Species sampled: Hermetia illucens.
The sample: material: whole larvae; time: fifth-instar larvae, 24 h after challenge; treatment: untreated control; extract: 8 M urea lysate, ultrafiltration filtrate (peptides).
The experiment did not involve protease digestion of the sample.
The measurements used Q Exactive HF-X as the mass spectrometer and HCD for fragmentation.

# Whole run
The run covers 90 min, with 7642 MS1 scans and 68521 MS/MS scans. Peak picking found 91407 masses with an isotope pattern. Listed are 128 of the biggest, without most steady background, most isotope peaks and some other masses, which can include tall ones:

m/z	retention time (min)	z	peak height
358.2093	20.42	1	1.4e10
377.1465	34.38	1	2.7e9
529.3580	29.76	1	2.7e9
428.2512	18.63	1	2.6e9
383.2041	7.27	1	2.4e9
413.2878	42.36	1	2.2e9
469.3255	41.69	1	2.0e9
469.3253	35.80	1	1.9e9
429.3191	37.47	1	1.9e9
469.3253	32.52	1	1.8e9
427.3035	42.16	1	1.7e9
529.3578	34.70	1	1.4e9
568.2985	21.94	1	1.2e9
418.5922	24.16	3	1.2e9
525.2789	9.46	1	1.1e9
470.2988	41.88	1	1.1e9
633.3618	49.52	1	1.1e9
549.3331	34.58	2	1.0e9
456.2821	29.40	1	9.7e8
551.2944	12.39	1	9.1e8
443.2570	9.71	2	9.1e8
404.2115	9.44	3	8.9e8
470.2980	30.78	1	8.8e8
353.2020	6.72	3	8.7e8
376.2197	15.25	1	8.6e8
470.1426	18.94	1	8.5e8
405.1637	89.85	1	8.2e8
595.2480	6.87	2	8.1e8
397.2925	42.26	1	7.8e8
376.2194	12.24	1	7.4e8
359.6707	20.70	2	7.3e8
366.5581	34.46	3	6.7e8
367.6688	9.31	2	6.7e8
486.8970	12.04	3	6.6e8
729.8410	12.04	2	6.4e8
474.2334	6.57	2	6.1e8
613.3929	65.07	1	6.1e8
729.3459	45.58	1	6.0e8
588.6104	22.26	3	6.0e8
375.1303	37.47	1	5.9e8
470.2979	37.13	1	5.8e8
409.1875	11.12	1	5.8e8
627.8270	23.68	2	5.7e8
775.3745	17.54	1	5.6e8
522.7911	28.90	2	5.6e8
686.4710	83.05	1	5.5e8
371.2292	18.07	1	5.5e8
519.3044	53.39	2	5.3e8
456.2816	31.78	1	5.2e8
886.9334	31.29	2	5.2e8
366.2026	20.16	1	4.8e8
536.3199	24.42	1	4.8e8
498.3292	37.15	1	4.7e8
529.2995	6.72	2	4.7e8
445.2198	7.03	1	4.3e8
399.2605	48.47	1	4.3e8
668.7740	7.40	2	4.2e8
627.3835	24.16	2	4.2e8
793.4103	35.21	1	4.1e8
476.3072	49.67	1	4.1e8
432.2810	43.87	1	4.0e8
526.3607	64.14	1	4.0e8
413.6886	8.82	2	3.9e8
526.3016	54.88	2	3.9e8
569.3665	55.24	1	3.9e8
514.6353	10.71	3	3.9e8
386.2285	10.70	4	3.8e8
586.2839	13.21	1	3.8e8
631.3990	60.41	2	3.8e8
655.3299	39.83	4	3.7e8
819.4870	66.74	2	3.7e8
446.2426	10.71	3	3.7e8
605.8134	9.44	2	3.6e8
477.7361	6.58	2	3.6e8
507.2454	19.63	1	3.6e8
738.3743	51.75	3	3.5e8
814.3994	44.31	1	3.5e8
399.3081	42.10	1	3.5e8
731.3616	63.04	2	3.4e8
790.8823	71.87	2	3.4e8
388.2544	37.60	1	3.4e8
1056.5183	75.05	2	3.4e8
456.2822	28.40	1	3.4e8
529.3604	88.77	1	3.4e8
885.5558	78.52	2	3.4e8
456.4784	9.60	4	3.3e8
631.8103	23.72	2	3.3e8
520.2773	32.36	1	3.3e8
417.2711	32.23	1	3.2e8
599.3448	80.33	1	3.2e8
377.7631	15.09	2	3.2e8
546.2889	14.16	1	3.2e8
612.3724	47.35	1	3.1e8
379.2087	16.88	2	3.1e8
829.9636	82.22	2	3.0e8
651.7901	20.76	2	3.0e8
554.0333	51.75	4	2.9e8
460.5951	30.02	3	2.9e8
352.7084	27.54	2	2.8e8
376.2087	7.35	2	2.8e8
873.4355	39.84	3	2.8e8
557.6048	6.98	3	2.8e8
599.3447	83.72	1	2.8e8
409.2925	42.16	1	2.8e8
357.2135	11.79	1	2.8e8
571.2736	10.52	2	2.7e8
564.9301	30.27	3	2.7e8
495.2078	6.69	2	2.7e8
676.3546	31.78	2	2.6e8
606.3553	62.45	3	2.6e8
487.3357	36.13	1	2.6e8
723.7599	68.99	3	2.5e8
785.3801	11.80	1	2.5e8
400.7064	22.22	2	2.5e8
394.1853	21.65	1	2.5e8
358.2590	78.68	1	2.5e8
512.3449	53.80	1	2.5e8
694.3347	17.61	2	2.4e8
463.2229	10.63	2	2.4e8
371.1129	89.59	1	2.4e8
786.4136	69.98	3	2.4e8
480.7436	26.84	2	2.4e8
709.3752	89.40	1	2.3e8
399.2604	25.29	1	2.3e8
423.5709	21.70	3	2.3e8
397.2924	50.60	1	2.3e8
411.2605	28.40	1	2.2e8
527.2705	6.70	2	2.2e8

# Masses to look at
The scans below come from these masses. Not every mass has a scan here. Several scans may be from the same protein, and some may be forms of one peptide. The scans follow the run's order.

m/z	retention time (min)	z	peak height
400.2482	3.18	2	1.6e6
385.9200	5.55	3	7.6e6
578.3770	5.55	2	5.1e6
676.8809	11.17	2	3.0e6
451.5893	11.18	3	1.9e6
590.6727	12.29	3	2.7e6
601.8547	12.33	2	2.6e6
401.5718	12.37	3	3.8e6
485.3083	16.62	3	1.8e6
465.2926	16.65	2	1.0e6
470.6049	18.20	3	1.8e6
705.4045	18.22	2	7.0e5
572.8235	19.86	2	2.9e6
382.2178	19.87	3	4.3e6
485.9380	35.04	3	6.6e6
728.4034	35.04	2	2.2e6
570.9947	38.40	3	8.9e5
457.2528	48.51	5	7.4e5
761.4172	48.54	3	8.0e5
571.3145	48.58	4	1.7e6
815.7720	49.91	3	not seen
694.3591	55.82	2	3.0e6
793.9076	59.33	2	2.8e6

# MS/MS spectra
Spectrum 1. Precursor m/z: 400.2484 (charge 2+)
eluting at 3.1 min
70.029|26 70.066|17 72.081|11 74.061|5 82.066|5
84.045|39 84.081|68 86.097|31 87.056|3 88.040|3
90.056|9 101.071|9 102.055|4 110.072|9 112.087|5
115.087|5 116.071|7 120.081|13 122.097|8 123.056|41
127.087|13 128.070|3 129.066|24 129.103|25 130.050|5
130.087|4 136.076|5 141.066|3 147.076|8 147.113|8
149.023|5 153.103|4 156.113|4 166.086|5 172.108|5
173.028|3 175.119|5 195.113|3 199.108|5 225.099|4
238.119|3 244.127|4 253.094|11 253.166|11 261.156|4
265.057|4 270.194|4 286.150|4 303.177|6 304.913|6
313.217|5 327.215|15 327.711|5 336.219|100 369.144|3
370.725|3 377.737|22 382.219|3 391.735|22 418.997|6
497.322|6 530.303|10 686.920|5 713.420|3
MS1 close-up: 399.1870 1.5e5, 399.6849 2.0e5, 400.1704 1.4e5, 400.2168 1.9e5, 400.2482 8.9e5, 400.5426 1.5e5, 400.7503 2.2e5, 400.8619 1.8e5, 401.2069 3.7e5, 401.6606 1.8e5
Proposed peptides: none found

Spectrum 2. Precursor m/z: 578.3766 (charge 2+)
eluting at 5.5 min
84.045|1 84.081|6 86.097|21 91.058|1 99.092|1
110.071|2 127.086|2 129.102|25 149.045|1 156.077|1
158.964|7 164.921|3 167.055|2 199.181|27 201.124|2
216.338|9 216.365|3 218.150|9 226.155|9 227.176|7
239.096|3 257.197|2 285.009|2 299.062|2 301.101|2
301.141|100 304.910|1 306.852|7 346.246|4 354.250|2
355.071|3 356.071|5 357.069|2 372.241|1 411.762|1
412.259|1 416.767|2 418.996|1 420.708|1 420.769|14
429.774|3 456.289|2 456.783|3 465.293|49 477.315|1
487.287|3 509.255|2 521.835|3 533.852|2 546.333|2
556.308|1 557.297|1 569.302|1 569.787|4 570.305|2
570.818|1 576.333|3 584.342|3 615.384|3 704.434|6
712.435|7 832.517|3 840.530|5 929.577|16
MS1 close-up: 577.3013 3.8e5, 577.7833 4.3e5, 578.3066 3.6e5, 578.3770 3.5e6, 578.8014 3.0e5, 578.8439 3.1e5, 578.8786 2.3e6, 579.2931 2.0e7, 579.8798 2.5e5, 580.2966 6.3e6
Proposed peptides:
- LLPKKTEKKA (confidence 99%)
Fragment annotation:
84.045|1[imm(E-H2O)] 84.081|6[imm(K-NH3)] 86.097|21[imm(L/I)] 91.058|1[?] 99.092|1[?]
110.071|2[?] 127.086|2[?] 129.102|25[?] 149.045|1[?] 156.077|1[?]
158.964|7[?] 164.921|3[?] 167.055|2[?] 199.181|27[a2] 201.124|2[y2-NH3]
216.338|9[?] 216.365|3[?] 218.150|9[y2] 226.155|9[?] 227.176|7[b2]
239.096|3[?] 257.197|2[?] 285.009|2[?] 299.062|2[?] 301.101|2[?]
301.141|100[?] 304.910|1[?] 306.852|7[?] 346.246|4[y3] 354.250|2[internal-PKK]
355.071|3[?] 356.071|5[?] 357.069|2[?] 372.241|1[?] 411.762|1[?]
412.259|1[?] 416.767|2[y7²⁺] 418.996|1[?] 420.708|1[?] 420.769|14[?]
429.774|3[?] 456.289|2[y8-H2O²⁺] 456.783|3[y8-NH3²⁺] 465.293|49[y8²⁺] 477.315|1[?]
487.287|3[internal-KKTE] 509.255|2[?] 521.835|3[y9²⁺] 533.852|2[b9²⁺] 546.333|2[?]
556.308|1[?] 557.297|1[?] 569.302|1[?] 569.787|4[?] 570.305|2[?]
570.818|1[?] 576.333|3[y5] 584.342|3[internal-PKKTE] 615.384|3[?] 704.434|6[y6]
712.435|7[internal-PKKTEK] 832.517|3[y7] 840.530|5[?] 929.577|16[y8]

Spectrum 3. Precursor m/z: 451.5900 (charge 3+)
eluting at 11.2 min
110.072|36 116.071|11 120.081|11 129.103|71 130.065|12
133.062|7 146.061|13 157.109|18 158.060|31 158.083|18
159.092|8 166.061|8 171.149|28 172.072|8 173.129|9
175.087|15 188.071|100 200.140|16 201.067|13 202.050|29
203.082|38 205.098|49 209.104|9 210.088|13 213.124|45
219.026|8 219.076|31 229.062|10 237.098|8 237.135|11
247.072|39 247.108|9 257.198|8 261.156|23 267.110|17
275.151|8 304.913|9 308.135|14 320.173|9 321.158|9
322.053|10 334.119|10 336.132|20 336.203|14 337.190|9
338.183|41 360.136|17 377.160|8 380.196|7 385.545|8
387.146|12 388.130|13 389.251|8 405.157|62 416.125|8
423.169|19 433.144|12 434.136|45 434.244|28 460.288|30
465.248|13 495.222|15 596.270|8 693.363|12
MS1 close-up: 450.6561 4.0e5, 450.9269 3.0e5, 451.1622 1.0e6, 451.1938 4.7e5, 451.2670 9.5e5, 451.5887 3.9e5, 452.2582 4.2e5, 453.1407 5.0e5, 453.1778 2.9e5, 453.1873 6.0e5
Proposed peptides:
- VVHEIDTVAKKN (confidence 98%)
Fragment annotation:
110.072|36[imm(H)] 116.071|11[?] 120.081|11[?] 129.103|71[?] 130.065|12[?]
133.062|7[y1] 146.061|13[?] 157.109|18[?] 158.060|31[?] 158.083|18[?]
159.092|8[?] 166.061|8[?] 171.149|28[a2] 172.072|8[?] 173.129|9[?]
175.087|15[?] 188.071|100[?] 200.140|16[?] 201.067|13[?] 202.050|29[?]
203.082|38[?] 205.098|49[?] 209.104|9[?] 210.088|13[?] 213.124|45[?]
219.026|8[?] 219.076|31[?] 229.062|10[?] 237.098|8[?] 237.135|11[?]
247.072|39[?] 247.108|9[?] 257.198|8[?] 261.156|23[y2] 267.110|17[?]
275.151|8[?] 304.913|9[?] 308.135|14[?] 320.173|9[?] 321.158|9[?]
322.053|10[?] 334.119|10[?] 336.132|20[?] 336.203|14[b3] 337.190|9[?]
338.183|41[?] 360.136|17[?] 377.160|8[?] 380.196|7[?] 385.545|8[y10³⁺]
387.146|12[?] 388.130|13[?] 389.251|8[y3] 405.157|62[?] 416.125|8[?]
423.169|19[?] 433.144|12[?] 434.136|45[?] 434.244|28[?] 460.288|30[y4]
465.248|13[b4] 495.222|15[?] 596.270|8[?] 693.363|12[b6]

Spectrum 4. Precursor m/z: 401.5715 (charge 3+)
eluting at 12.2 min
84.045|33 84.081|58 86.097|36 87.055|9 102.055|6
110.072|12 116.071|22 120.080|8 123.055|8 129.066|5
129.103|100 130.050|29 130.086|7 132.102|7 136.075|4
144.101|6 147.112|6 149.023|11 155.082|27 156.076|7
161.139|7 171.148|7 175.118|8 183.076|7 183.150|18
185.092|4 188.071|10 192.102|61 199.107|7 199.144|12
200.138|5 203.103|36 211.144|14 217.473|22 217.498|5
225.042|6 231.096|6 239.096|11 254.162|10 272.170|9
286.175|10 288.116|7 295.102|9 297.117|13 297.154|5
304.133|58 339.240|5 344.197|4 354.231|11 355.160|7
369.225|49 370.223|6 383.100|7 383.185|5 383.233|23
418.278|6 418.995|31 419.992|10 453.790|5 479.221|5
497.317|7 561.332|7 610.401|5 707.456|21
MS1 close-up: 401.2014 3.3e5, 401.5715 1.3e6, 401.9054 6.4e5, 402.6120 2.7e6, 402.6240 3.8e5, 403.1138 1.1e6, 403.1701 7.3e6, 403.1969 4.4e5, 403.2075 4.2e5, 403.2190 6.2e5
Proposed peptides:
- (pyro)-QANAKPLKPRP (confidence 99%)
Fragment annotation:
84.045|33[a1] 84.081|58[imm(K-NH3)] 86.097|36[imm(L/I)] 87.055|9[imm(N)] 102.055|6[?]
110.072|12[?] 116.071|22[y1] 120.080|8[?] 123.055|8[?] 129.066|5[?]
129.103|100[?] 130.050|29[?] 130.086|7[?] 132.102|7[?] 136.075|4[?]
144.101|6[?] 147.112|6[?] 149.023|11[?] 155.082|27[a2] 156.076|7[?]
161.139|7[?] 171.148|7[?] 175.118|8[?] 183.076|7[b2] 183.150|18[?]
185.092|4[?] 188.071|10[?] 192.102|61[?] 199.107|7[?] 199.144|12[?]
200.138|5[?] 203.103|36[?] 211.144|14[?] 217.473|22[?] 217.498|5[?]
225.042|6[?] 231.096|6[?] 239.096|11[?] 254.162|10[y2-H2O] 272.170|9[y2]
286.175|10[?] 288.116|7[?] 295.102|9[?] 297.117|13[b3] 297.154|5[b6²⁺]
304.133|58[?] 339.240|5[internal-KPL] 344.197|4[?] 354.231|11[y6²⁺] 355.160|7[?]
369.225|49[y3] 370.223|6[?] 383.100|7[?] 383.185|5[?] 383.233|23[?]
418.278|6[y7²⁺] 418.995|31[?] 419.992|10[?] 453.790|5[y8²⁺] 479.221|5[b5-NH3]
497.317|7[y4] 561.332|7[?] 610.401|5[y5] 707.456|21[y6]

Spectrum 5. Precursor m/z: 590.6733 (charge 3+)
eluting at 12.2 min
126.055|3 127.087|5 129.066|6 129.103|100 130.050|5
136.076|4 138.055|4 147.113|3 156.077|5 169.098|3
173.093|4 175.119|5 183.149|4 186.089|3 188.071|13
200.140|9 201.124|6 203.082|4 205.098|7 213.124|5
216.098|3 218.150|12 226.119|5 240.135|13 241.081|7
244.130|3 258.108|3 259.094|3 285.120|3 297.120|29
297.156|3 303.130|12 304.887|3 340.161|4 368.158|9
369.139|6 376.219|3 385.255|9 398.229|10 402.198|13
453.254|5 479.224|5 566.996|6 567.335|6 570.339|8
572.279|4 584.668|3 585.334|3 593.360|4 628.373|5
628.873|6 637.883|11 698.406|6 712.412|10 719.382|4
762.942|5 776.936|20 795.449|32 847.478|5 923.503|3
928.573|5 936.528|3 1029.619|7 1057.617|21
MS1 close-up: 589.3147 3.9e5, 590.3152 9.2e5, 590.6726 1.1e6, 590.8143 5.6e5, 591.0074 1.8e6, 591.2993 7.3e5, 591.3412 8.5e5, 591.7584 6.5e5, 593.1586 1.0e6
Relative to scan 4, the neutral mass is about 567.31 Da heavier. Recurring here: that scan's b3 and b6²⁺. Moved by the same mass, divided by the ion's charge: that scan's y3 to 936.528 (y9 here), y6²⁺ to 637.883 (y12²⁺ here).
Proposed peptides:
- (pyro)-QANAKPLKPRPAPAEKA (confidence 99%)
Fragment annotation:
126.055|3[?] 127.087|5[?] 129.066|6[?] 129.103|100[?] 130.050|5[?]
136.076|4[?] 138.055|4[?] 147.113|3[?] 156.077|5[?] 169.098|3[?]
173.093|4[?] 175.119|5[?] 183.149|4[?] 186.089|3[?] 188.071|13[?]
200.140|9[y2-H2O] 201.124|6[y2-NH3] 203.082|4[?] 205.098|7[?] 213.124|5[?]
216.098|3[?] 218.150|12[y2] 226.119|5[?] 240.135|13[internal-APA] 241.081|7[?]
244.130|3[?] 258.108|3[?] 259.094|3[?] 285.120|3[?] 297.120|29[b3]
297.156|3[b6²⁺] 303.130|12[?] 304.887|3[?] 340.161|4[a4] 368.158|9[b4]
369.139|6[?] 376.219|3[?] 385.255|9[?] 398.229|10[?] 402.198|13[?]
453.254|5[?] 479.224|5[b5-NH3] 566.996|6[?] 567.335|6[?] 570.339|8[?]
572.279|4[?] 584.668|3[precursor-H2O³⁺] 585.334|3[?] 593.360|4[?] 628.373|5[b12²⁺]
628.873|6[y12-H2O²⁺] 637.883|11[y12²⁺] 698.406|6[?] 712.412|10[b14²⁺] 719.382|4[?]
762.942|5[?] 776.936|20[b15²⁺] 795.449|32[?] 847.478|5[?] 923.503|3[?]
928.573|5[?] 936.528|3[y9] 1029.619|7[?] 1057.617|21[?]

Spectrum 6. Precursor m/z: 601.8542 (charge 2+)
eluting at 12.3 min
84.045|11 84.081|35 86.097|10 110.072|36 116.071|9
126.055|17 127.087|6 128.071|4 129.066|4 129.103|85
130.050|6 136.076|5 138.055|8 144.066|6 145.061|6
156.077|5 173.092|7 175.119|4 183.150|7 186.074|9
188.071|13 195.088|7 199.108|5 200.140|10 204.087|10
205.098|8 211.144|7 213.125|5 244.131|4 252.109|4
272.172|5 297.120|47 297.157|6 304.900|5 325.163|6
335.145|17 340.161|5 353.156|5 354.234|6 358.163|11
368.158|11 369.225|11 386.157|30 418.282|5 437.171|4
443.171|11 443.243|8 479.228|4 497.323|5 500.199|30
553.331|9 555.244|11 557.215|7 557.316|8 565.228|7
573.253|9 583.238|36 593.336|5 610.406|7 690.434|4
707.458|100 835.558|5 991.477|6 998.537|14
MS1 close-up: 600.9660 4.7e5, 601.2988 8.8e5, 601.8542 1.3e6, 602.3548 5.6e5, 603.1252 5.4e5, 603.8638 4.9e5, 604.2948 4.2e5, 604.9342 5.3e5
The same neutral mass as scan 4, in a different charge state and at about the same time. Recurring here: scan 4's y1, y2, y3, y4, y5, y6, y6²⁺ and y7²⁺.
Proposed peptides:
- (pyro)-QANAKPLKPRP (confidence 99%)
Fragment annotation:
84.045|11[a1] 84.081|35[imm(K-NH3)] 86.097|10[imm(L/I)] 110.072|36[?] 116.071|9[y1]
126.055|17[?] 127.087|6[?] 128.071|4[?] 129.066|4[?] 129.103|85[?]
130.050|6[?] 136.076|5[?] 138.055|8[?] 144.066|6[?] 145.061|6[?]
156.077|5[?] 173.092|7[?] 175.119|4[?] 183.150|7[?] 186.074|9[?]
188.071|13[?] 195.088|7[?] 199.108|5[?] 200.140|10[?] 204.087|10[?]
205.098|8[?] 211.144|7[?] 213.125|5[?] 244.131|4[?] 252.109|4[?]
272.172|5[y2] 297.120|47[b3] 297.157|6[b6²⁺] 304.900|5[?] 325.163|6[?]
335.145|17[?] 340.161|5[a4] 353.156|5[?] 354.234|6[y6²⁺] 358.163|11[?]
368.158|11[b4] 369.225|11[y3] 386.157|30[?] 418.282|5[y7²⁺] 437.171|4[?]
443.171|11[?] 443.243|8[?] 479.228|4[b5-NH3] 497.323|5[y4] 500.199|30[?]
553.331|9[?] 555.244|11[?] 557.215|7[?] 557.316|8[?] 565.228|7[?]
573.253|9[?] 583.238|36[?] 593.336|5[precursor-NH3²⁺] 610.406|7[y5] 690.434|4[y6-NH3]
707.458|100[y6] 835.558|5[y7] 991.477|6[?] 998.537|14[?]

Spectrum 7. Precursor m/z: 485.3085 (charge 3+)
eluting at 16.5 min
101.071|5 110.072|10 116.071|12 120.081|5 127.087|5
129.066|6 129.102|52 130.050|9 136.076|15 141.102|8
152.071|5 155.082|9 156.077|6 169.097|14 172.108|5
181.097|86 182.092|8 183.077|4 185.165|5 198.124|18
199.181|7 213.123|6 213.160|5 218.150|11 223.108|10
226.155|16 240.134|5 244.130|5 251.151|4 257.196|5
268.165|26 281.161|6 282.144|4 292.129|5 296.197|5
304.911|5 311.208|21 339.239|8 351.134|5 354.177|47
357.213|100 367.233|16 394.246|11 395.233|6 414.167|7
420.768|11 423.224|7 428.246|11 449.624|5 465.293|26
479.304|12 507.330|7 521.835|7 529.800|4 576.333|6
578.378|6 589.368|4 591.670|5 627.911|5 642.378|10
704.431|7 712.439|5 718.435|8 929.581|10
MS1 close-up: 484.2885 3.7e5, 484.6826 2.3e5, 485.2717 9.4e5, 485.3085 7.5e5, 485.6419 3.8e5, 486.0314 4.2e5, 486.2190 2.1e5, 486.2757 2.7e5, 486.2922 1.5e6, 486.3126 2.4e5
Relative to scan 2, this peptide measures about 298.17 Da heavier. Recurring here: scan 2's y2, y5, y6, y8, y8²⁺ and y9²⁺.
Proposed peptides:
- QAVLLPKKTEKKA (confidence 99%)
Fragment annotation:
101.071|5[a1] 110.072|10[?] 116.071|12[?] 120.081|5[?] 127.087|5[?]
129.066|6[?] 129.102|52[?] 130.050|9[?] 136.076|15[?] 141.102|8[?]
152.071|5[?] 155.082|9[?] 156.077|6[?] 169.097|14[?] 172.108|5[a2]
181.097|86[?] 182.092|8[b2-H2O] 183.077|4[b2-NH3] 185.165|5[?] 198.124|18[?]
199.181|7[?] 213.123|6[?] 213.160|5[?] 218.150|11[y2] 223.108|10[?]
226.155|16[?] 240.134|5[?] 244.130|5[?] 251.151|4[?] 257.196|5[?]
268.165|26[?] 281.161|6[b3-H2O] 282.144|4[b3-NH3] 292.129|5[?] 296.197|5[?]
304.911|5[?] 311.208|21[?] 339.239|8[internal-LPK] 351.134|5[?] 354.177|47[?]
357.213|100[?] 367.233|16[b7-NH3²⁺] 394.246|11[b4-H2O] 395.233|6[b4-NH3] 414.167|7[?]
420.768|11[?] 423.224|7[?] 428.246|11[?] 449.624|5[?] 465.293|26[y8²⁺]
479.304|12[precursor-H2O³⁺] 507.330|7[b5-H2O] 521.835|7[y9²⁺] 529.800|4[?] 576.333|6[y5]
578.378|6[y10²⁺] 589.368|4[?] 591.670|5[?] 627.911|5[y11²⁺] 642.378|10[?]
704.431|7[y6] 712.439|5[internal-PKKTEK] 718.435|8[?] 929.581|10[y8]

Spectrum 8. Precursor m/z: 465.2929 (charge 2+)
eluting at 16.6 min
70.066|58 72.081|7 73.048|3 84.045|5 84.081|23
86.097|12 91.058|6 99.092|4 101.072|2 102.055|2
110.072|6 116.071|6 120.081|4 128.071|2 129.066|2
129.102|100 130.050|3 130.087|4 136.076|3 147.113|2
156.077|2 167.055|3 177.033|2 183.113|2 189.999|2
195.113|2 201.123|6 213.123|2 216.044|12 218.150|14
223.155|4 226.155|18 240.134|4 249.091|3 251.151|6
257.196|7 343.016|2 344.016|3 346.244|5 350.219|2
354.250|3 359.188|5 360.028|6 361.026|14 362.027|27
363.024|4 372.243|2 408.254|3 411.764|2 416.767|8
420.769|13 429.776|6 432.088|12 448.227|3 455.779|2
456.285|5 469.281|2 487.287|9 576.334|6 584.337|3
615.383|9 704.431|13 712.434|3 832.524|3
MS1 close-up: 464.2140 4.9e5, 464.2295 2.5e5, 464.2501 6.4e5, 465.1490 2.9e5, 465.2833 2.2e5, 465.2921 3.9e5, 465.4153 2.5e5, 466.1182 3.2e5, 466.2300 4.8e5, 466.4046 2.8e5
Against scan 2, this peptide measures about 226.17 Da lighter. Shared peaks include scan 2's y2, y3, y5, y6, y7 and y7²⁺. Shifted by that mass, divided by the ion's charge: scan 2's b9²⁺ to 420.769 (b7²⁺ here).
Proposed peptides:
- PKKTEKKA (confidence 99%)
Fragment annotation:
70.066|58[imm(P)] 72.081|7[?] 73.048|3[?] 84.045|5[imm(E-H2O)] 84.081|23[imm(K-NH3)]
86.097|12[?] 91.058|6[?] 99.092|4[?] 101.072|2[?] 102.055|2[imm(E)]
110.072|6[?] 116.071|6[?] 120.081|4[?] 128.071|2[?] 129.066|2[?]
129.102|100[?] 130.050|3[?] 130.087|4[?] 136.076|3[?] 147.113|2[?]
156.077|2[?] 167.055|3[?] 177.033|2[?] 183.113|2[?] 189.999|2[?]
195.113|2[?] 201.123|6[y2-NH3] 213.123|2[?] 216.044|12[?] 218.150|14[y2]
223.155|4[?] 226.155|18[b2] 240.134|4[?] 249.091|3[?] 251.151|6[?]
257.196|7[?] 343.016|2[?] 344.016|3[?] 346.244|5[y3] 350.219|2[?]
354.250|3[b3] 359.188|5[?] 360.028|6[?] 361.026|14[?] 362.027|27[?]
363.024|4[?] 372.243|2[?] 408.254|3[y7-NH3²⁺] 411.764|2[b7-H2O²⁺] 416.767|8[y7²⁺]
420.769|13[b7²⁺] 429.776|6[?] 432.088|12[?] 448.227|3[?] 455.779|2[?]
456.285|5[precursor-H2O²⁺] 469.281|2[?] 487.287|9[internal-KKTE] 576.334|6[y5] 584.337|3[b5]
615.383|9[?] 704.431|13[y6] 712.434|3[b6] 832.524|3[y7]

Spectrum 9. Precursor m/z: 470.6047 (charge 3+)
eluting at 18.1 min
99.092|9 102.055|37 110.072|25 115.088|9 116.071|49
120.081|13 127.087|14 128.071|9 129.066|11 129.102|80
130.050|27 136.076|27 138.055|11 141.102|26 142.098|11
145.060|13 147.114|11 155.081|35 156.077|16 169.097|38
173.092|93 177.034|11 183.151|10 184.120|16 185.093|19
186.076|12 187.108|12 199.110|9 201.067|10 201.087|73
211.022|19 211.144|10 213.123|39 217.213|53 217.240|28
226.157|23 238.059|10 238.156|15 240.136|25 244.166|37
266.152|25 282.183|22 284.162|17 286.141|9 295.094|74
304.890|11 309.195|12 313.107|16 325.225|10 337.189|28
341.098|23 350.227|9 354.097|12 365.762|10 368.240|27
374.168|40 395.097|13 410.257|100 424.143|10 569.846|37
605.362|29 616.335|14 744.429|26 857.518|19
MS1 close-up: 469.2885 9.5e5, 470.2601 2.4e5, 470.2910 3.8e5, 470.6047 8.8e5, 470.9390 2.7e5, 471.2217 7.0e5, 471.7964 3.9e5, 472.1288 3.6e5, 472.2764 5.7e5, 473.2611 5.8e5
Proposed peptides:
- AEAPAIIKDEKPK (confidence 99%)
Fragment annotation:
99.092|9[?] 102.055|37[imm(E)] 110.072|25[?] 115.088|9[?] 116.071|49[?]
120.081|13[?] 127.087|14[?] 128.071|9[?] 129.066|11[?] 129.102|80[y1-H2O]
130.050|27[?] 136.076|27[?] 138.055|11[?] 141.102|26[?] 142.098|11[?]
145.060|13[?] 147.114|11[y1] 155.081|35[?] 156.077|16[?] 169.097|38[?]
173.092|93[a2] 177.034|11[?] 183.151|10[?] 184.120|16[?] 185.093|19[?]
186.076|12[?] 187.108|12[?] 199.110|9[?] 201.067|10[?] 201.087|73[b2]
211.022|19[?] 211.144|10[?] 213.123|39[?] 217.213|53[?] 217.240|28[?]
226.157|23[y2-H2O] 238.059|10[?] 238.156|15[?] 240.136|25[internal-APA] 244.166|37[y2]
266.152|25[?] 282.183|22[internal-PAI] 284.162|17[?] 286.141|9[?] 295.094|74[?]
304.890|11[?] 309.195|12[?] 313.107|16[?] 325.225|10[?] 337.189|28[?]
341.098|23[?] 350.227|9[?] 354.097|12[?] 365.762|10[?] 368.240|27[?]
374.168|40[?] 395.097|13[?] 410.257|100[?] 424.143|10[?] 569.846|37[y10²⁺]
605.362|29[y11²⁺] 616.335|14[y5] 744.429|26[y6] 857.518|19[y7]

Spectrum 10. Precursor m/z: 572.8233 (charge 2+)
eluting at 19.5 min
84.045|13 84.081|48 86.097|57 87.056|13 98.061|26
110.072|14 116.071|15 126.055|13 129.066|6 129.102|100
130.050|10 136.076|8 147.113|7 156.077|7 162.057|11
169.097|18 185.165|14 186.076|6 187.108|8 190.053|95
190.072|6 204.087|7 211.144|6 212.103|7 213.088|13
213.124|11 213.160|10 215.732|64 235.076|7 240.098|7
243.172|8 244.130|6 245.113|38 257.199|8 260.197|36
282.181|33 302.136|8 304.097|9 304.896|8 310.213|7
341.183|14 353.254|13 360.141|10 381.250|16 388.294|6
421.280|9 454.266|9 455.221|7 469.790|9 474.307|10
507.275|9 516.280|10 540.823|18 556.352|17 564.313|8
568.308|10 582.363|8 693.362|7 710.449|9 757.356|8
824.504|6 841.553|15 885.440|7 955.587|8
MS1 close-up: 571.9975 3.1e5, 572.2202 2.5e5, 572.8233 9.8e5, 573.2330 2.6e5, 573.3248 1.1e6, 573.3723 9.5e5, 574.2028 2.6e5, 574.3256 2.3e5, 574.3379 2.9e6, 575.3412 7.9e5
Proposed peptides:
- (ac)-M(ox)NPDKLKKL (confidence 99%)
Fragment annotation:
84.045|13[?] 84.081|48[imm(K-NH3)] 86.097|57[imm(L/I)] 87.056|13[imm(N)] 98.061|26[?]
110.072|14[?] 116.071|15[?] 126.055|13[?] 129.066|6[?] 129.102|100[?]
130.050|10[?] 136.076|8[?] 147.113|7[?] 156.077|7[?] 162.057|11[a1]
169.097|18[?] 185.165|14[?] 186.076|6[?] 187.108|8[?] 190.053|95[b1]
190.072|6[?] 204.087|7[?] 211.144|6[?] 212.103|7[?] 213.088|13[?]
213.124|11[?] 213.160|10[?] 215.732|64[?] 235.076|7[?] 240.098|7[b2-CH4SO]
243.172|8[y2-NH3] 244.130|6[?] 245.113|38[?] 257.199|8[?] 260.197|36[y2]
282.181|33[?] 302.136|8[?] 304.097|9[b2] 304.896|8[?] 310.213|7[?]
341.183|14[internal-PDK] 353.254|13[?] 360.141|10[?] 381.250|16[?] 388.294|6[y3]
421.280|9[y7²⁺] 454.266|9[internal-PDKL] 455.221|7[?] 469.790|9[y8-NH3²⁺] 474.307|10[?]
507.275|9[b8²⁺] 516.280|10[?] 540.823|18[precursor-CH4SO²⁺] 556.352|17[?] 564.313|8[precursor-NH3²⁺]
568.308|10[?] 582.363|8[internal-PDKLK] 693.362|7[b6-CH4SO] 710.449|9[?] 757.356|8[b6]
824.504|6[?] 841.553|15[y7] 885.440|7[?] 955.587|8[y8]

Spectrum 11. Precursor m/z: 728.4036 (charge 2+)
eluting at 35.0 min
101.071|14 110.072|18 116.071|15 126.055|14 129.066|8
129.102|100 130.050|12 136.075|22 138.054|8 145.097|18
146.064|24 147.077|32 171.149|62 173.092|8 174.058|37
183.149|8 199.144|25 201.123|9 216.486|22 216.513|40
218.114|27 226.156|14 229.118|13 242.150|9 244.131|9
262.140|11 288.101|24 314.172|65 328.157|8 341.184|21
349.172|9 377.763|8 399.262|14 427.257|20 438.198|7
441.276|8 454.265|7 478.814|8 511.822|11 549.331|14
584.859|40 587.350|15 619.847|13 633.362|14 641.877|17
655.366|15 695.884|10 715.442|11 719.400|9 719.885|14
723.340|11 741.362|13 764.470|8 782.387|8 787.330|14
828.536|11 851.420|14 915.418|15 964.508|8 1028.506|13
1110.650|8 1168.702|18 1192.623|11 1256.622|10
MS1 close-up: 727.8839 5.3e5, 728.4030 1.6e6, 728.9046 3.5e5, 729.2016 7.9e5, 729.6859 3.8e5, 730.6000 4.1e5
Proposed peptides:
- (ac)-MNPDKLKKLQAQ (confidence 99%)
Fragment annotation:
101.071|14[imm(Q)] 110.072|18[?] 116.071|15[?] 126.055|14[?] 129.066|8[y1-H2O]
129.102|100[?] 130.050|12[y1-NH3] 136.075|22[?] 138.054|8[?] 145.097|18[?]
146.064|24[a1] 147.077|32[y1] 171.149|62[?] 173.092|8[?] 174.058|37[b1]
183.149|8[?] 199.144|25[?] 201.123|9[?] 216.486|22[?] 216.513|40[?]
218.114|27[y2] 226.156|14[?] 229.118|13[?] 242.150|9[?] 244.131|9[?]
262.140|11[?] 288.101|24[b2] 314.172|65[?] 328.157|8[?] 341.184|21[internal-PDK]
349.172|9[?] 377.763|8[?] 399.262|14[?] 427.257|20[?] 438.198|7[?]
441.276|8[?] 454.265|7[internal-PDKL] 478.814|8[y8²⁺] 511.822|11[?] 549.331|14[?]
584.859|40[y10²⁺] 587.350|15[y5] 619.847|13[b10²⁺] 633.362|14[y11-NH3²⁺] 641.877|17[y11²⁺]
655.366|15[b11²⁺] 695.884|10[?] 715.442|11[y6] 719.400|9[precursor-H2O²⁺] 719.885|14[precursor-NH3²⁺]
723.340|11[b6-H2O] 741.362|13[b6] 764.470|8[?] 782.387|8[?] 787.330|14[?]
828.536|11[y7] 851.420|14[?] 915.418|15[?] 964.508|8[?] 1028.506|13[?]
1110.650|8[b9] 1168.702|18[y10] 1192.623|11[?] 1256.622|10[?]

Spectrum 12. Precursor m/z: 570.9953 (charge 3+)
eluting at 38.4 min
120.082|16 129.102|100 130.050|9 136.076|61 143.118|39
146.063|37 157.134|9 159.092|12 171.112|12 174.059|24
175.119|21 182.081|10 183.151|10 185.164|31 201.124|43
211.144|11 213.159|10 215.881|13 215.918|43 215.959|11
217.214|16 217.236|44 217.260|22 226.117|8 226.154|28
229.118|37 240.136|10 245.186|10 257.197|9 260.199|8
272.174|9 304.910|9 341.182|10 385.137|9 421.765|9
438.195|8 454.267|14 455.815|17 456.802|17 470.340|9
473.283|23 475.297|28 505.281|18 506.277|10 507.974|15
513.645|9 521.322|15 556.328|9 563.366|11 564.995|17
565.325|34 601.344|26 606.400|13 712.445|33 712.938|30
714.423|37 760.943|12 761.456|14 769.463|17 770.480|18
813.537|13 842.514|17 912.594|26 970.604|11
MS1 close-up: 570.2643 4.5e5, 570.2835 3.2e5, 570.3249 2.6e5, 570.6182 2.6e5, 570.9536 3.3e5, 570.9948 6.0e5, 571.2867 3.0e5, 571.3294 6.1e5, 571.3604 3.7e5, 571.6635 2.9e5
Against scan 11, this peptide measures about 255.17 Da heavier. Recurring here: scan 11's b1. Moved by the same mass, divided by the ion's charge: that scan's y2 to 473.283 (y4 here), y5 to 842.514 (y7 here), y6 to 970.604 (y8 here), y8²⁺ to 606.400 (y10²⁺ here), y10²⁺ to 712.445 (y12²⁺ here).
Proposed peptides:
- (ac)-MNPDKLKKLQAQVR (confidence 99%)
Fragment annotation:
120.082|16[?] 129.102|100[?] 130.050|9[?] 136.076|61[?] 143.118|39[?]
146.063|37[a1] 157.134|9[?] 159.092|12[?] 171.112|12[?] 174.059|24[b1]
175.119|21[y1] 182.081|10[?] 183.151|10[?] 185.164|31[?] 201.124|43[?]
211.144|11[?] 213.159|10[?] 215.881|13[?] 215.918|43[?] 215.959|11[?]
217.214|16[?] 217.236|44[?] 217.260|22[?] 226.117|8[?] 226.154|28[?]
229.118|37[?] 240.136|10[?] 245.186|10[?] 257.197|9[?] 260.199|8[?]
272.174|9[?] 304.910|9[?] 341.182|10[internal-PDK] 385.137|9[?] 421.765|9[y7²⁺]
438.195|8[?] 454.267|14[internal-PDKL] 455.815|17[?] 456.802|17[?] 470.340|9[?]
473.283|23[y4] 475.297|28[y12³⁺] 505.281|18[?] 506.277|10[?] 507.974|15[?]
513.645|9[?] 521.322|15[?] 556.328|9[?] 563.366|11[?] 564.995|17[precursor-H2O³⁺]
565.325|34[precursor-NH3³⁺] 601.344|26[y5] 606.400|13[y10²⁺] 712.445|33[y12²⁺] 712.938|30[?]
714.423|37[y6] 760.943|12[y13-NH3²⁺] 761.456|14[?] 769.463|17[y13²⁺] 770.480|18[?]
813.537|13[?] 842.514|17[y7] 912.594|26[?] 970.604|11[y8]

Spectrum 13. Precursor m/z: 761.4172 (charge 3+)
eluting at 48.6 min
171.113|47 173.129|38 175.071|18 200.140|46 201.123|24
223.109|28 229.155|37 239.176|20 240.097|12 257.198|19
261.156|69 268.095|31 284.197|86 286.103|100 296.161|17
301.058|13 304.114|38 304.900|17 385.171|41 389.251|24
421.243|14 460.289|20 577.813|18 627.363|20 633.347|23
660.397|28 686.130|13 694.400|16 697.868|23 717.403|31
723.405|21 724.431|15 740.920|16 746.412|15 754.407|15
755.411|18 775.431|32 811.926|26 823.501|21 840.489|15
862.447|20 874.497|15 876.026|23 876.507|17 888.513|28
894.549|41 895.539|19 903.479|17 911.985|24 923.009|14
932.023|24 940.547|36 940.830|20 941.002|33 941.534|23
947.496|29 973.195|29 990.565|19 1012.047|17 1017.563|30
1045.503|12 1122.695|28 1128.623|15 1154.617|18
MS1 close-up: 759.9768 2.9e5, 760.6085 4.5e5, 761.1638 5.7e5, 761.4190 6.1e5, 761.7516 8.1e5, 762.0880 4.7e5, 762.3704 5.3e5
Against scan 3, the neutral mass is about 929.48 Da heavier. Recurring here: scan 3's y2, y3 and y4.
Proposed peptides:
- DSTVEAAKKVVHEIDTVAKKN (confidence 99%)
Fragment annotation:
171.113|47[internal-VA] 173.129|38[internal-TV-CO] 175.071|18[a2] 200.140|46[internal-AK] 201.123|24[internal-TV]
223.109|28[?] 229.155|37[?] 239.176|20[?] 240.097|12[?] 257.198|19[internal-KK]
261.156|69[y2] 268.095|31[?] 284.197|86[?] 286.103|100[b3-H2O] 296.161|17[?]
301.058|13[?] 304.114|38[b3] 304.900|17[?] 385.171|41[b4-H2O] 389.251|24[y3]
421.243|14[?] 460.289|20[y4] 577.813|18[y10²⁺] 627.363|20[?] 633.347|23[b12²⁺]
660.397|28[y6] 686.130|13[?] 694.400|16[?] 697.868|23[b13²⁺] 717.403|31[?]
723.405|21[?] 724.431|15[?] 740.920|16[y13²⁺] 746.412|15[?] 754.407|15[b14²⁺]
755.411|18[precursor-H2O³⁺] 775.431|32[y7] 811.926|26[b15²⁺] 823.501|21[?] 840.489|15[y15²⁺]
862.447|20[b16²⁺] 874.497|15[?] 876.026|23[y16²⁺] 876.507|17[?] 888.513|28[y8]
894.549|41[?] 895.539|19[?] 903.479|17[b17-NH3²⁺] 911.985|24[b17²⁺] 923.009|14[?]
932.023|24[y17-NH3²⁺] 940.547|36[y17²⁺] 940.830|20[?] 941.002|33[?] 941.534|23[?]
947.496|29[b18²⁺] 973.195|29[?] 990.565|19[?] 1012.047|17[?] 1017.563|30[y9]
1045.503|12[?] 1122.695|28[?] 1128.623|15[b11] 1154.617|18[y10]

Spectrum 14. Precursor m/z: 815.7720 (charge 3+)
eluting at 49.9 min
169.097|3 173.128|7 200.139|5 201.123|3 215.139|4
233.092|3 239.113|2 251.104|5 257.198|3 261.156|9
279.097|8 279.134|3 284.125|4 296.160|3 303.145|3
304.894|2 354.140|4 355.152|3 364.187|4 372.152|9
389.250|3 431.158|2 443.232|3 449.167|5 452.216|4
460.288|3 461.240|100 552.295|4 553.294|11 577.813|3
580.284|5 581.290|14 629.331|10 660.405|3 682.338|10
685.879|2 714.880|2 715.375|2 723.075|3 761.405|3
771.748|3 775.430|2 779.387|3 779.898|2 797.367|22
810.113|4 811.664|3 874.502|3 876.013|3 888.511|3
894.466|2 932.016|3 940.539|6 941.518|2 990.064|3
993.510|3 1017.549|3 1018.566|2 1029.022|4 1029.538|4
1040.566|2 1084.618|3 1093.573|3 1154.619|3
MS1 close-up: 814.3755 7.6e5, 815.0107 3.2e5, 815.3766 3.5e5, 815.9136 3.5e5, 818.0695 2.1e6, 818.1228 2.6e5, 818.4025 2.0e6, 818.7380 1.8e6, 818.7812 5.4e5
Compared with scan 13, this peptide measures about 163.06 Da heavier. Shared peaks include scan 13's y6, y7, y8, y9, y10, y10²⁺, y16²⁺ and y17²⁺. Shifted by that mass, divided by the ion's charge: that scan's b12²⁺ to 714.880 (b13²⁺ here), b13²⁺ to 779.387 (b14²⁺ here), b17²⁺ to 993.510 (b18²⁺ here), b18²⁺ to 1029.022 (b19²⁺ here).
Proposed peptides:
- YDSTVEAAKKVVHEIDTVAKKN (confidence 99%)
Fragment annotation:
169.097|3[?] 173.128|7[?] 200.139|5[?] 201.123|3[?] 215.139|4[?]
233.092|3[?] 239.113|2[?] 251.104|5[a2] 257.198|3[?] 261.156|9[y2]
279.097|8[b2] 279.134|3[?] 284.125|4[?] 296.160|3[?] 303.145|3[?]
304.894|2[?] 354.140|4[?] 355.152|3[?] 364.187|4[?] 372.152|9[?]
389.250|3[y3] 431.158|2[?] 443.232|3[?] 449.167|5[b4-H2O] 452.216|4[?]
460.288|3[y4] 461.240|100[?] 552.295|4[?] 553.294|11[?] 577.813|3[y10²⁺]
580.284|5[?] 581.290|14[?] 629.331|10[?] 660.405|3[y6] 682.338|10[?]
685.879|2[?] 714.880|2[b13²⁺] 715.375|2[?] 723.075|3[y20³⁺] 761.405|3[?]
771.748|3[?] 775.430|2[y7] 779.387|3[b14²⁺] 779.898|2[?] 797.367|22[?]
810.113|4[?] 811.664|3[?] 874.502|3[?] 876.013|3[y16²⁺] 888.511|3[y8]
894.466|2[?] 932.016|3[y17-NH3²⁺] 940.539|6[y17²⁺] 941.518|2[?] 990.064|3[y18²⁺]
993.510|3[b18²⁺] 1017.549|3[y9] 1018.566|2[?] 1029.022|4[b19²⁺] 1029.538|4[?]
1040.566|2[?] 1084.618|3[?] 1093.573|3[?] 1154.619|3[y10]

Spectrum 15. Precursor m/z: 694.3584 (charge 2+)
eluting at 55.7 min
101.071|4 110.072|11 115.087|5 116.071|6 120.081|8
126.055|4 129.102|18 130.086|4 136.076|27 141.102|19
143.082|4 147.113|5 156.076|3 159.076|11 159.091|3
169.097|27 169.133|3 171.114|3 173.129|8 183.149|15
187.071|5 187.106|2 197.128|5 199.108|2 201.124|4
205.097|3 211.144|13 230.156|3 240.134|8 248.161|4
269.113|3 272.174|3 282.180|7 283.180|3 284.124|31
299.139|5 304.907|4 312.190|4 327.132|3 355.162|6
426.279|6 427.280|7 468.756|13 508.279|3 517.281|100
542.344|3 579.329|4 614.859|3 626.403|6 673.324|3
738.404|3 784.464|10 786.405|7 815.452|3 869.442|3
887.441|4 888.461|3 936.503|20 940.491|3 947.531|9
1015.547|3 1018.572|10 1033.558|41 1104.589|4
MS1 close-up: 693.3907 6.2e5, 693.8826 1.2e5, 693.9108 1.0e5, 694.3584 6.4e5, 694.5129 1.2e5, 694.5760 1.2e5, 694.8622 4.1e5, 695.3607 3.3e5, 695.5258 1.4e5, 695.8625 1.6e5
Proposed peptides:
- DAPAPPTFTELTK (confidence 99%)
Fragment annotation:
101.071|4[?] 110.072|11[?] 115.087|5[?] 116.071|6[?] 120.081|8[imm(F)]
126.055|4[?] 129.102|18[y1-H2O] 130.086|4[y1-NH3] 136.076|27[?] 141.102|19[internal-AP-CO]
143.082|4[?] 147.113|5[y1] 156.076|3[?] 159.076|11[a2] 159.091|3[?]
169.097|27[internal-AP] 169.133|3[?] 171.114|3[internal-PT-CO] 173.129|8[?] 183.149|15[?]
187.071|5[b2] 187.106|2[?] 197.128|5[?] 199.108|2[internal-PT] 201.124|4[?]
205.097|3[?] 211.144|13[?] 230.156|3[?] 240.134|8[internal-APA] 248.161|4[y2]
269.113|3[?] 272.174|3[?] 282.180|7[?] 283.180|3[?] 284.124|31[b3]
299.139|5[?] 304.907|4[?] 312.190|4[?] 327.132|3[?] 355.162|6[b4]
426.279|6[?] 427.280|7[?] 468.756|13[y8²⁺] 508.279|3[y9-H2O²⁺] 517.281|100[y9²⁺]
542.344|3[?] 579.329|4[?] 614.859|3[?] 626.403|6[?] 673.324|3[internal-PPTFTE]
738.404|3[y6] 784.464|10[?] 786.405|7[?] 815.452|3[?] 869.442|3[?]
887.441|4[?] 888.461|3[?] 936.503|20[y8] 940.491|3[?] 947.531|9[?]
1015.547|3[y9-H2O] 1018.572|10[?] 1033.558|41[y9] 1104.589|4[y10]

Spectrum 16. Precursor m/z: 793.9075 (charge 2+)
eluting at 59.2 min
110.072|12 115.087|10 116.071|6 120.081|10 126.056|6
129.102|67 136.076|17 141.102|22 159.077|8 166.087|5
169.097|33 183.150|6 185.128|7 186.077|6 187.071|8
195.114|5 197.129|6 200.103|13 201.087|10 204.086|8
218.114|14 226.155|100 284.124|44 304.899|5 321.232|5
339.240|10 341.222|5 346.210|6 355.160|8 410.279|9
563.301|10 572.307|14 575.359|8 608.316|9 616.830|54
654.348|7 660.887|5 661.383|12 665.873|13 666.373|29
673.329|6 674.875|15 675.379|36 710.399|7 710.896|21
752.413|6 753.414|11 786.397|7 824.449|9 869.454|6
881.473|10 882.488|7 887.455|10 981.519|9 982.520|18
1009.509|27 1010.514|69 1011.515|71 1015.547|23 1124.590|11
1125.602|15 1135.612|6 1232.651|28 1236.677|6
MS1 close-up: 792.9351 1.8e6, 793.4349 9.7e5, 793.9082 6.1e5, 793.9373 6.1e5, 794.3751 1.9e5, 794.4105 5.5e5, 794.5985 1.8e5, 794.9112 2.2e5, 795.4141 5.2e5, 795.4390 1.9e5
Compared with scan 15, this peptide measures about 199.10 Da heavier. Recurring here: scan 15's b2, b3 and b4. Shifted by that mass, divided by the ion's charge: that scan's y1 to 346.210 (y3 here), y8 to 1135.612 (y10 here), y9 to 1232.651 (y11 here), y9²⁺ to 616.830 (y11²⁺ here).
Proposed peptides:
- DAPAPPTFTELTKQA (confidence 90%)
Fragment annotation:
110.072|12[?] 115.087|10[?] 116.071|6[?] 120.081|10[imm(F)] 126.056|6[?]
129.102|67[?] 136.076|17[?] 141.102|22[?] 159.077|8[a2] 166.087|5[?]
169.097|33[?] 183.150|6[?] 185.128|7[?] 186.077|6[?] 187.071|8[b2]
195.114|5[?] 197.129|6[?] 200.103|13[y2-H2O] 201.087|10[y2-NH3] 204.086|8[?]
218.114|14[y2] 226.155|100[?] 284.124|44[b3] 304.899|5[?] 321.232|5[?]
339.240|10[?] 341.222|5[?] 346.210|6[y3] 355.160|8[b4] 410.279|9[?]
563.301|10[?] 572.307|14[?] 575.359|8[?] 608.316|9[y11-NH3²⁺] 616.830|54[y11²⁺]
654.348|7[?] 660.887|5[?] 661.383|12[?] 665.873|13[?] 666.373|29[?]
673.329|6[?] 674.875|15[?] 675.379|36[?] 710.399|7[?] 710.896|21[?]
752.413|6[?] 753.414|11[?] 786.397|7[?] 824.449|9[?] 869.454|6[?]
881.473|10[?] 882.488|7[?] 887.455|10[?] 981.519|9[?] 982.520|18[?]
1009.509|27[?] 1010.514|69[?] 1011.515|71[?] 1015.547|23[?] 1124.590|11[?]
1125.602|15[?] 1135.612|6[y10] 1232.651|28[y11] 1236.677|6[?]

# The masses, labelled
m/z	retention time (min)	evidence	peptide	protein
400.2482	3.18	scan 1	no label	-
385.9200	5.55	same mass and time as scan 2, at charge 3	LLPKKTEKKA	Histone H2A (A0A7R8YZI2)
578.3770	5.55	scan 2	LLPKKTEKKA	Histone H2A (A0A7R8YZI2)
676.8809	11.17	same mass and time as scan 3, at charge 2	VVHEIDTVAKKN	Apolipophorin-III (A0A7R8UV11)
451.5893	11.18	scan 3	VVHEIDTVAKKN	Apolipophorin-III (A0A7R8UV11)
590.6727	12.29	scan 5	(pyro)-QANAKPLKPRPAPAEKA	Chitin-binding type-2 domain-containing protein (A0A7R8V1T1)
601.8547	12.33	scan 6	(pyro)-QANAKPLKPRP	Chitin-binding type-2 domain-containing protein (A0A7R8V1T1)
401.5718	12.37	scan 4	(pyro)-QANAKPLKPRP	Chitin-binding type-2 domain-containing protein (A0A7R8V1T1)
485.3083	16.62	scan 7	QAVLLPKKTEKKA	Histone H2A (A0A7R8YZI2)
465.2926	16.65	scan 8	PKKTEKKA	Histone H2A (A0A7R8YZI2)
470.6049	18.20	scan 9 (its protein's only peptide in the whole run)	AEAPAIIKDEKPK	Uncharacterized protein (A0A7R8YRE2) (rests on one peptide)
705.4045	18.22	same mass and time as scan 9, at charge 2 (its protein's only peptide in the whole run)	AEAPAIIKDEKPK	Uncharacterized protein (A0A7R8YRE2) (rests on one peptide)
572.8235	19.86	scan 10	(ac)-M(ox)NPDKLKKL	Transcription factor BTF3 (A0A7R8UN70)
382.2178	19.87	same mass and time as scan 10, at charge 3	(ac)-M(ox)NPDKLKKL	Transcription factor BTF3 (A0A7R8UN70)
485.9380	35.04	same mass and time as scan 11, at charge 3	(ac)-MNPDKLKKLQAQ	Transcription factor BTF3 (A0A7R8UN70)
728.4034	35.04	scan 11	(ac)-MNPDKLKKLQAQ	Transcription factor BTF3 (A0A7R8UN70)
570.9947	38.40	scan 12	(ac)-MNPDKLKKLQAQVR	Transcription factor BTF3 (A0A7R8UN70)
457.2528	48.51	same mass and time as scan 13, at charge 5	DSTVEAAKKVVHEIDTVAKKN	Apolipophorin-III (A0A7R8UV11)
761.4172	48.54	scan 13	DSTVEAAKKVVHEIDTVAKKN	Apolipophorin-III (A0A7R8UV11)
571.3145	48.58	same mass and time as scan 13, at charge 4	DSTVEAAKKVVHEIDTVAKKN	Apolipophorin-III (A0A7R8UV11)
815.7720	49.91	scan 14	YDSTVEAAKKVVHEIDTVAKKN	Apolipophorin-III (A0A7R8UV11)
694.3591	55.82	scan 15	DAPAPPTFTELTK	Apolipophorin-III (A0A7R8UV11)
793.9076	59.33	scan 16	DAPAPPTFTELTKQA	Apolipophorin-III (A0A7R8UV11)

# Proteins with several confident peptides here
- Scans 2, 7 and 8: 3 peptides of Histone H2A (HERILL_LOCUS13996, A0A7R8YZI2). These scans cover residues 112-124 of its 124 residues.
- Scans 3, 13, 14, 15 and 16: 5 peptides of Apolipophorin-III (HERILL_LOCUS10316, A0A7R8UV11). These scans cover residues 25-39 and 168-189 of its 189 residues.
- Scans 4, 5 and 6: 2 peptides of Chitin-binding type-2 domain-containing protein (HERILL_LOCUS13090, A0A7R8V1T1). These scans cover residues 246-262 of its 262 residues.
- Scans 10, 11 and 12: 3 peptides of Transcription factor BTF3 (HERILL_LOCUS6541, A0A7R8UN70). These scans cover residues 1-14 of its 163 residues.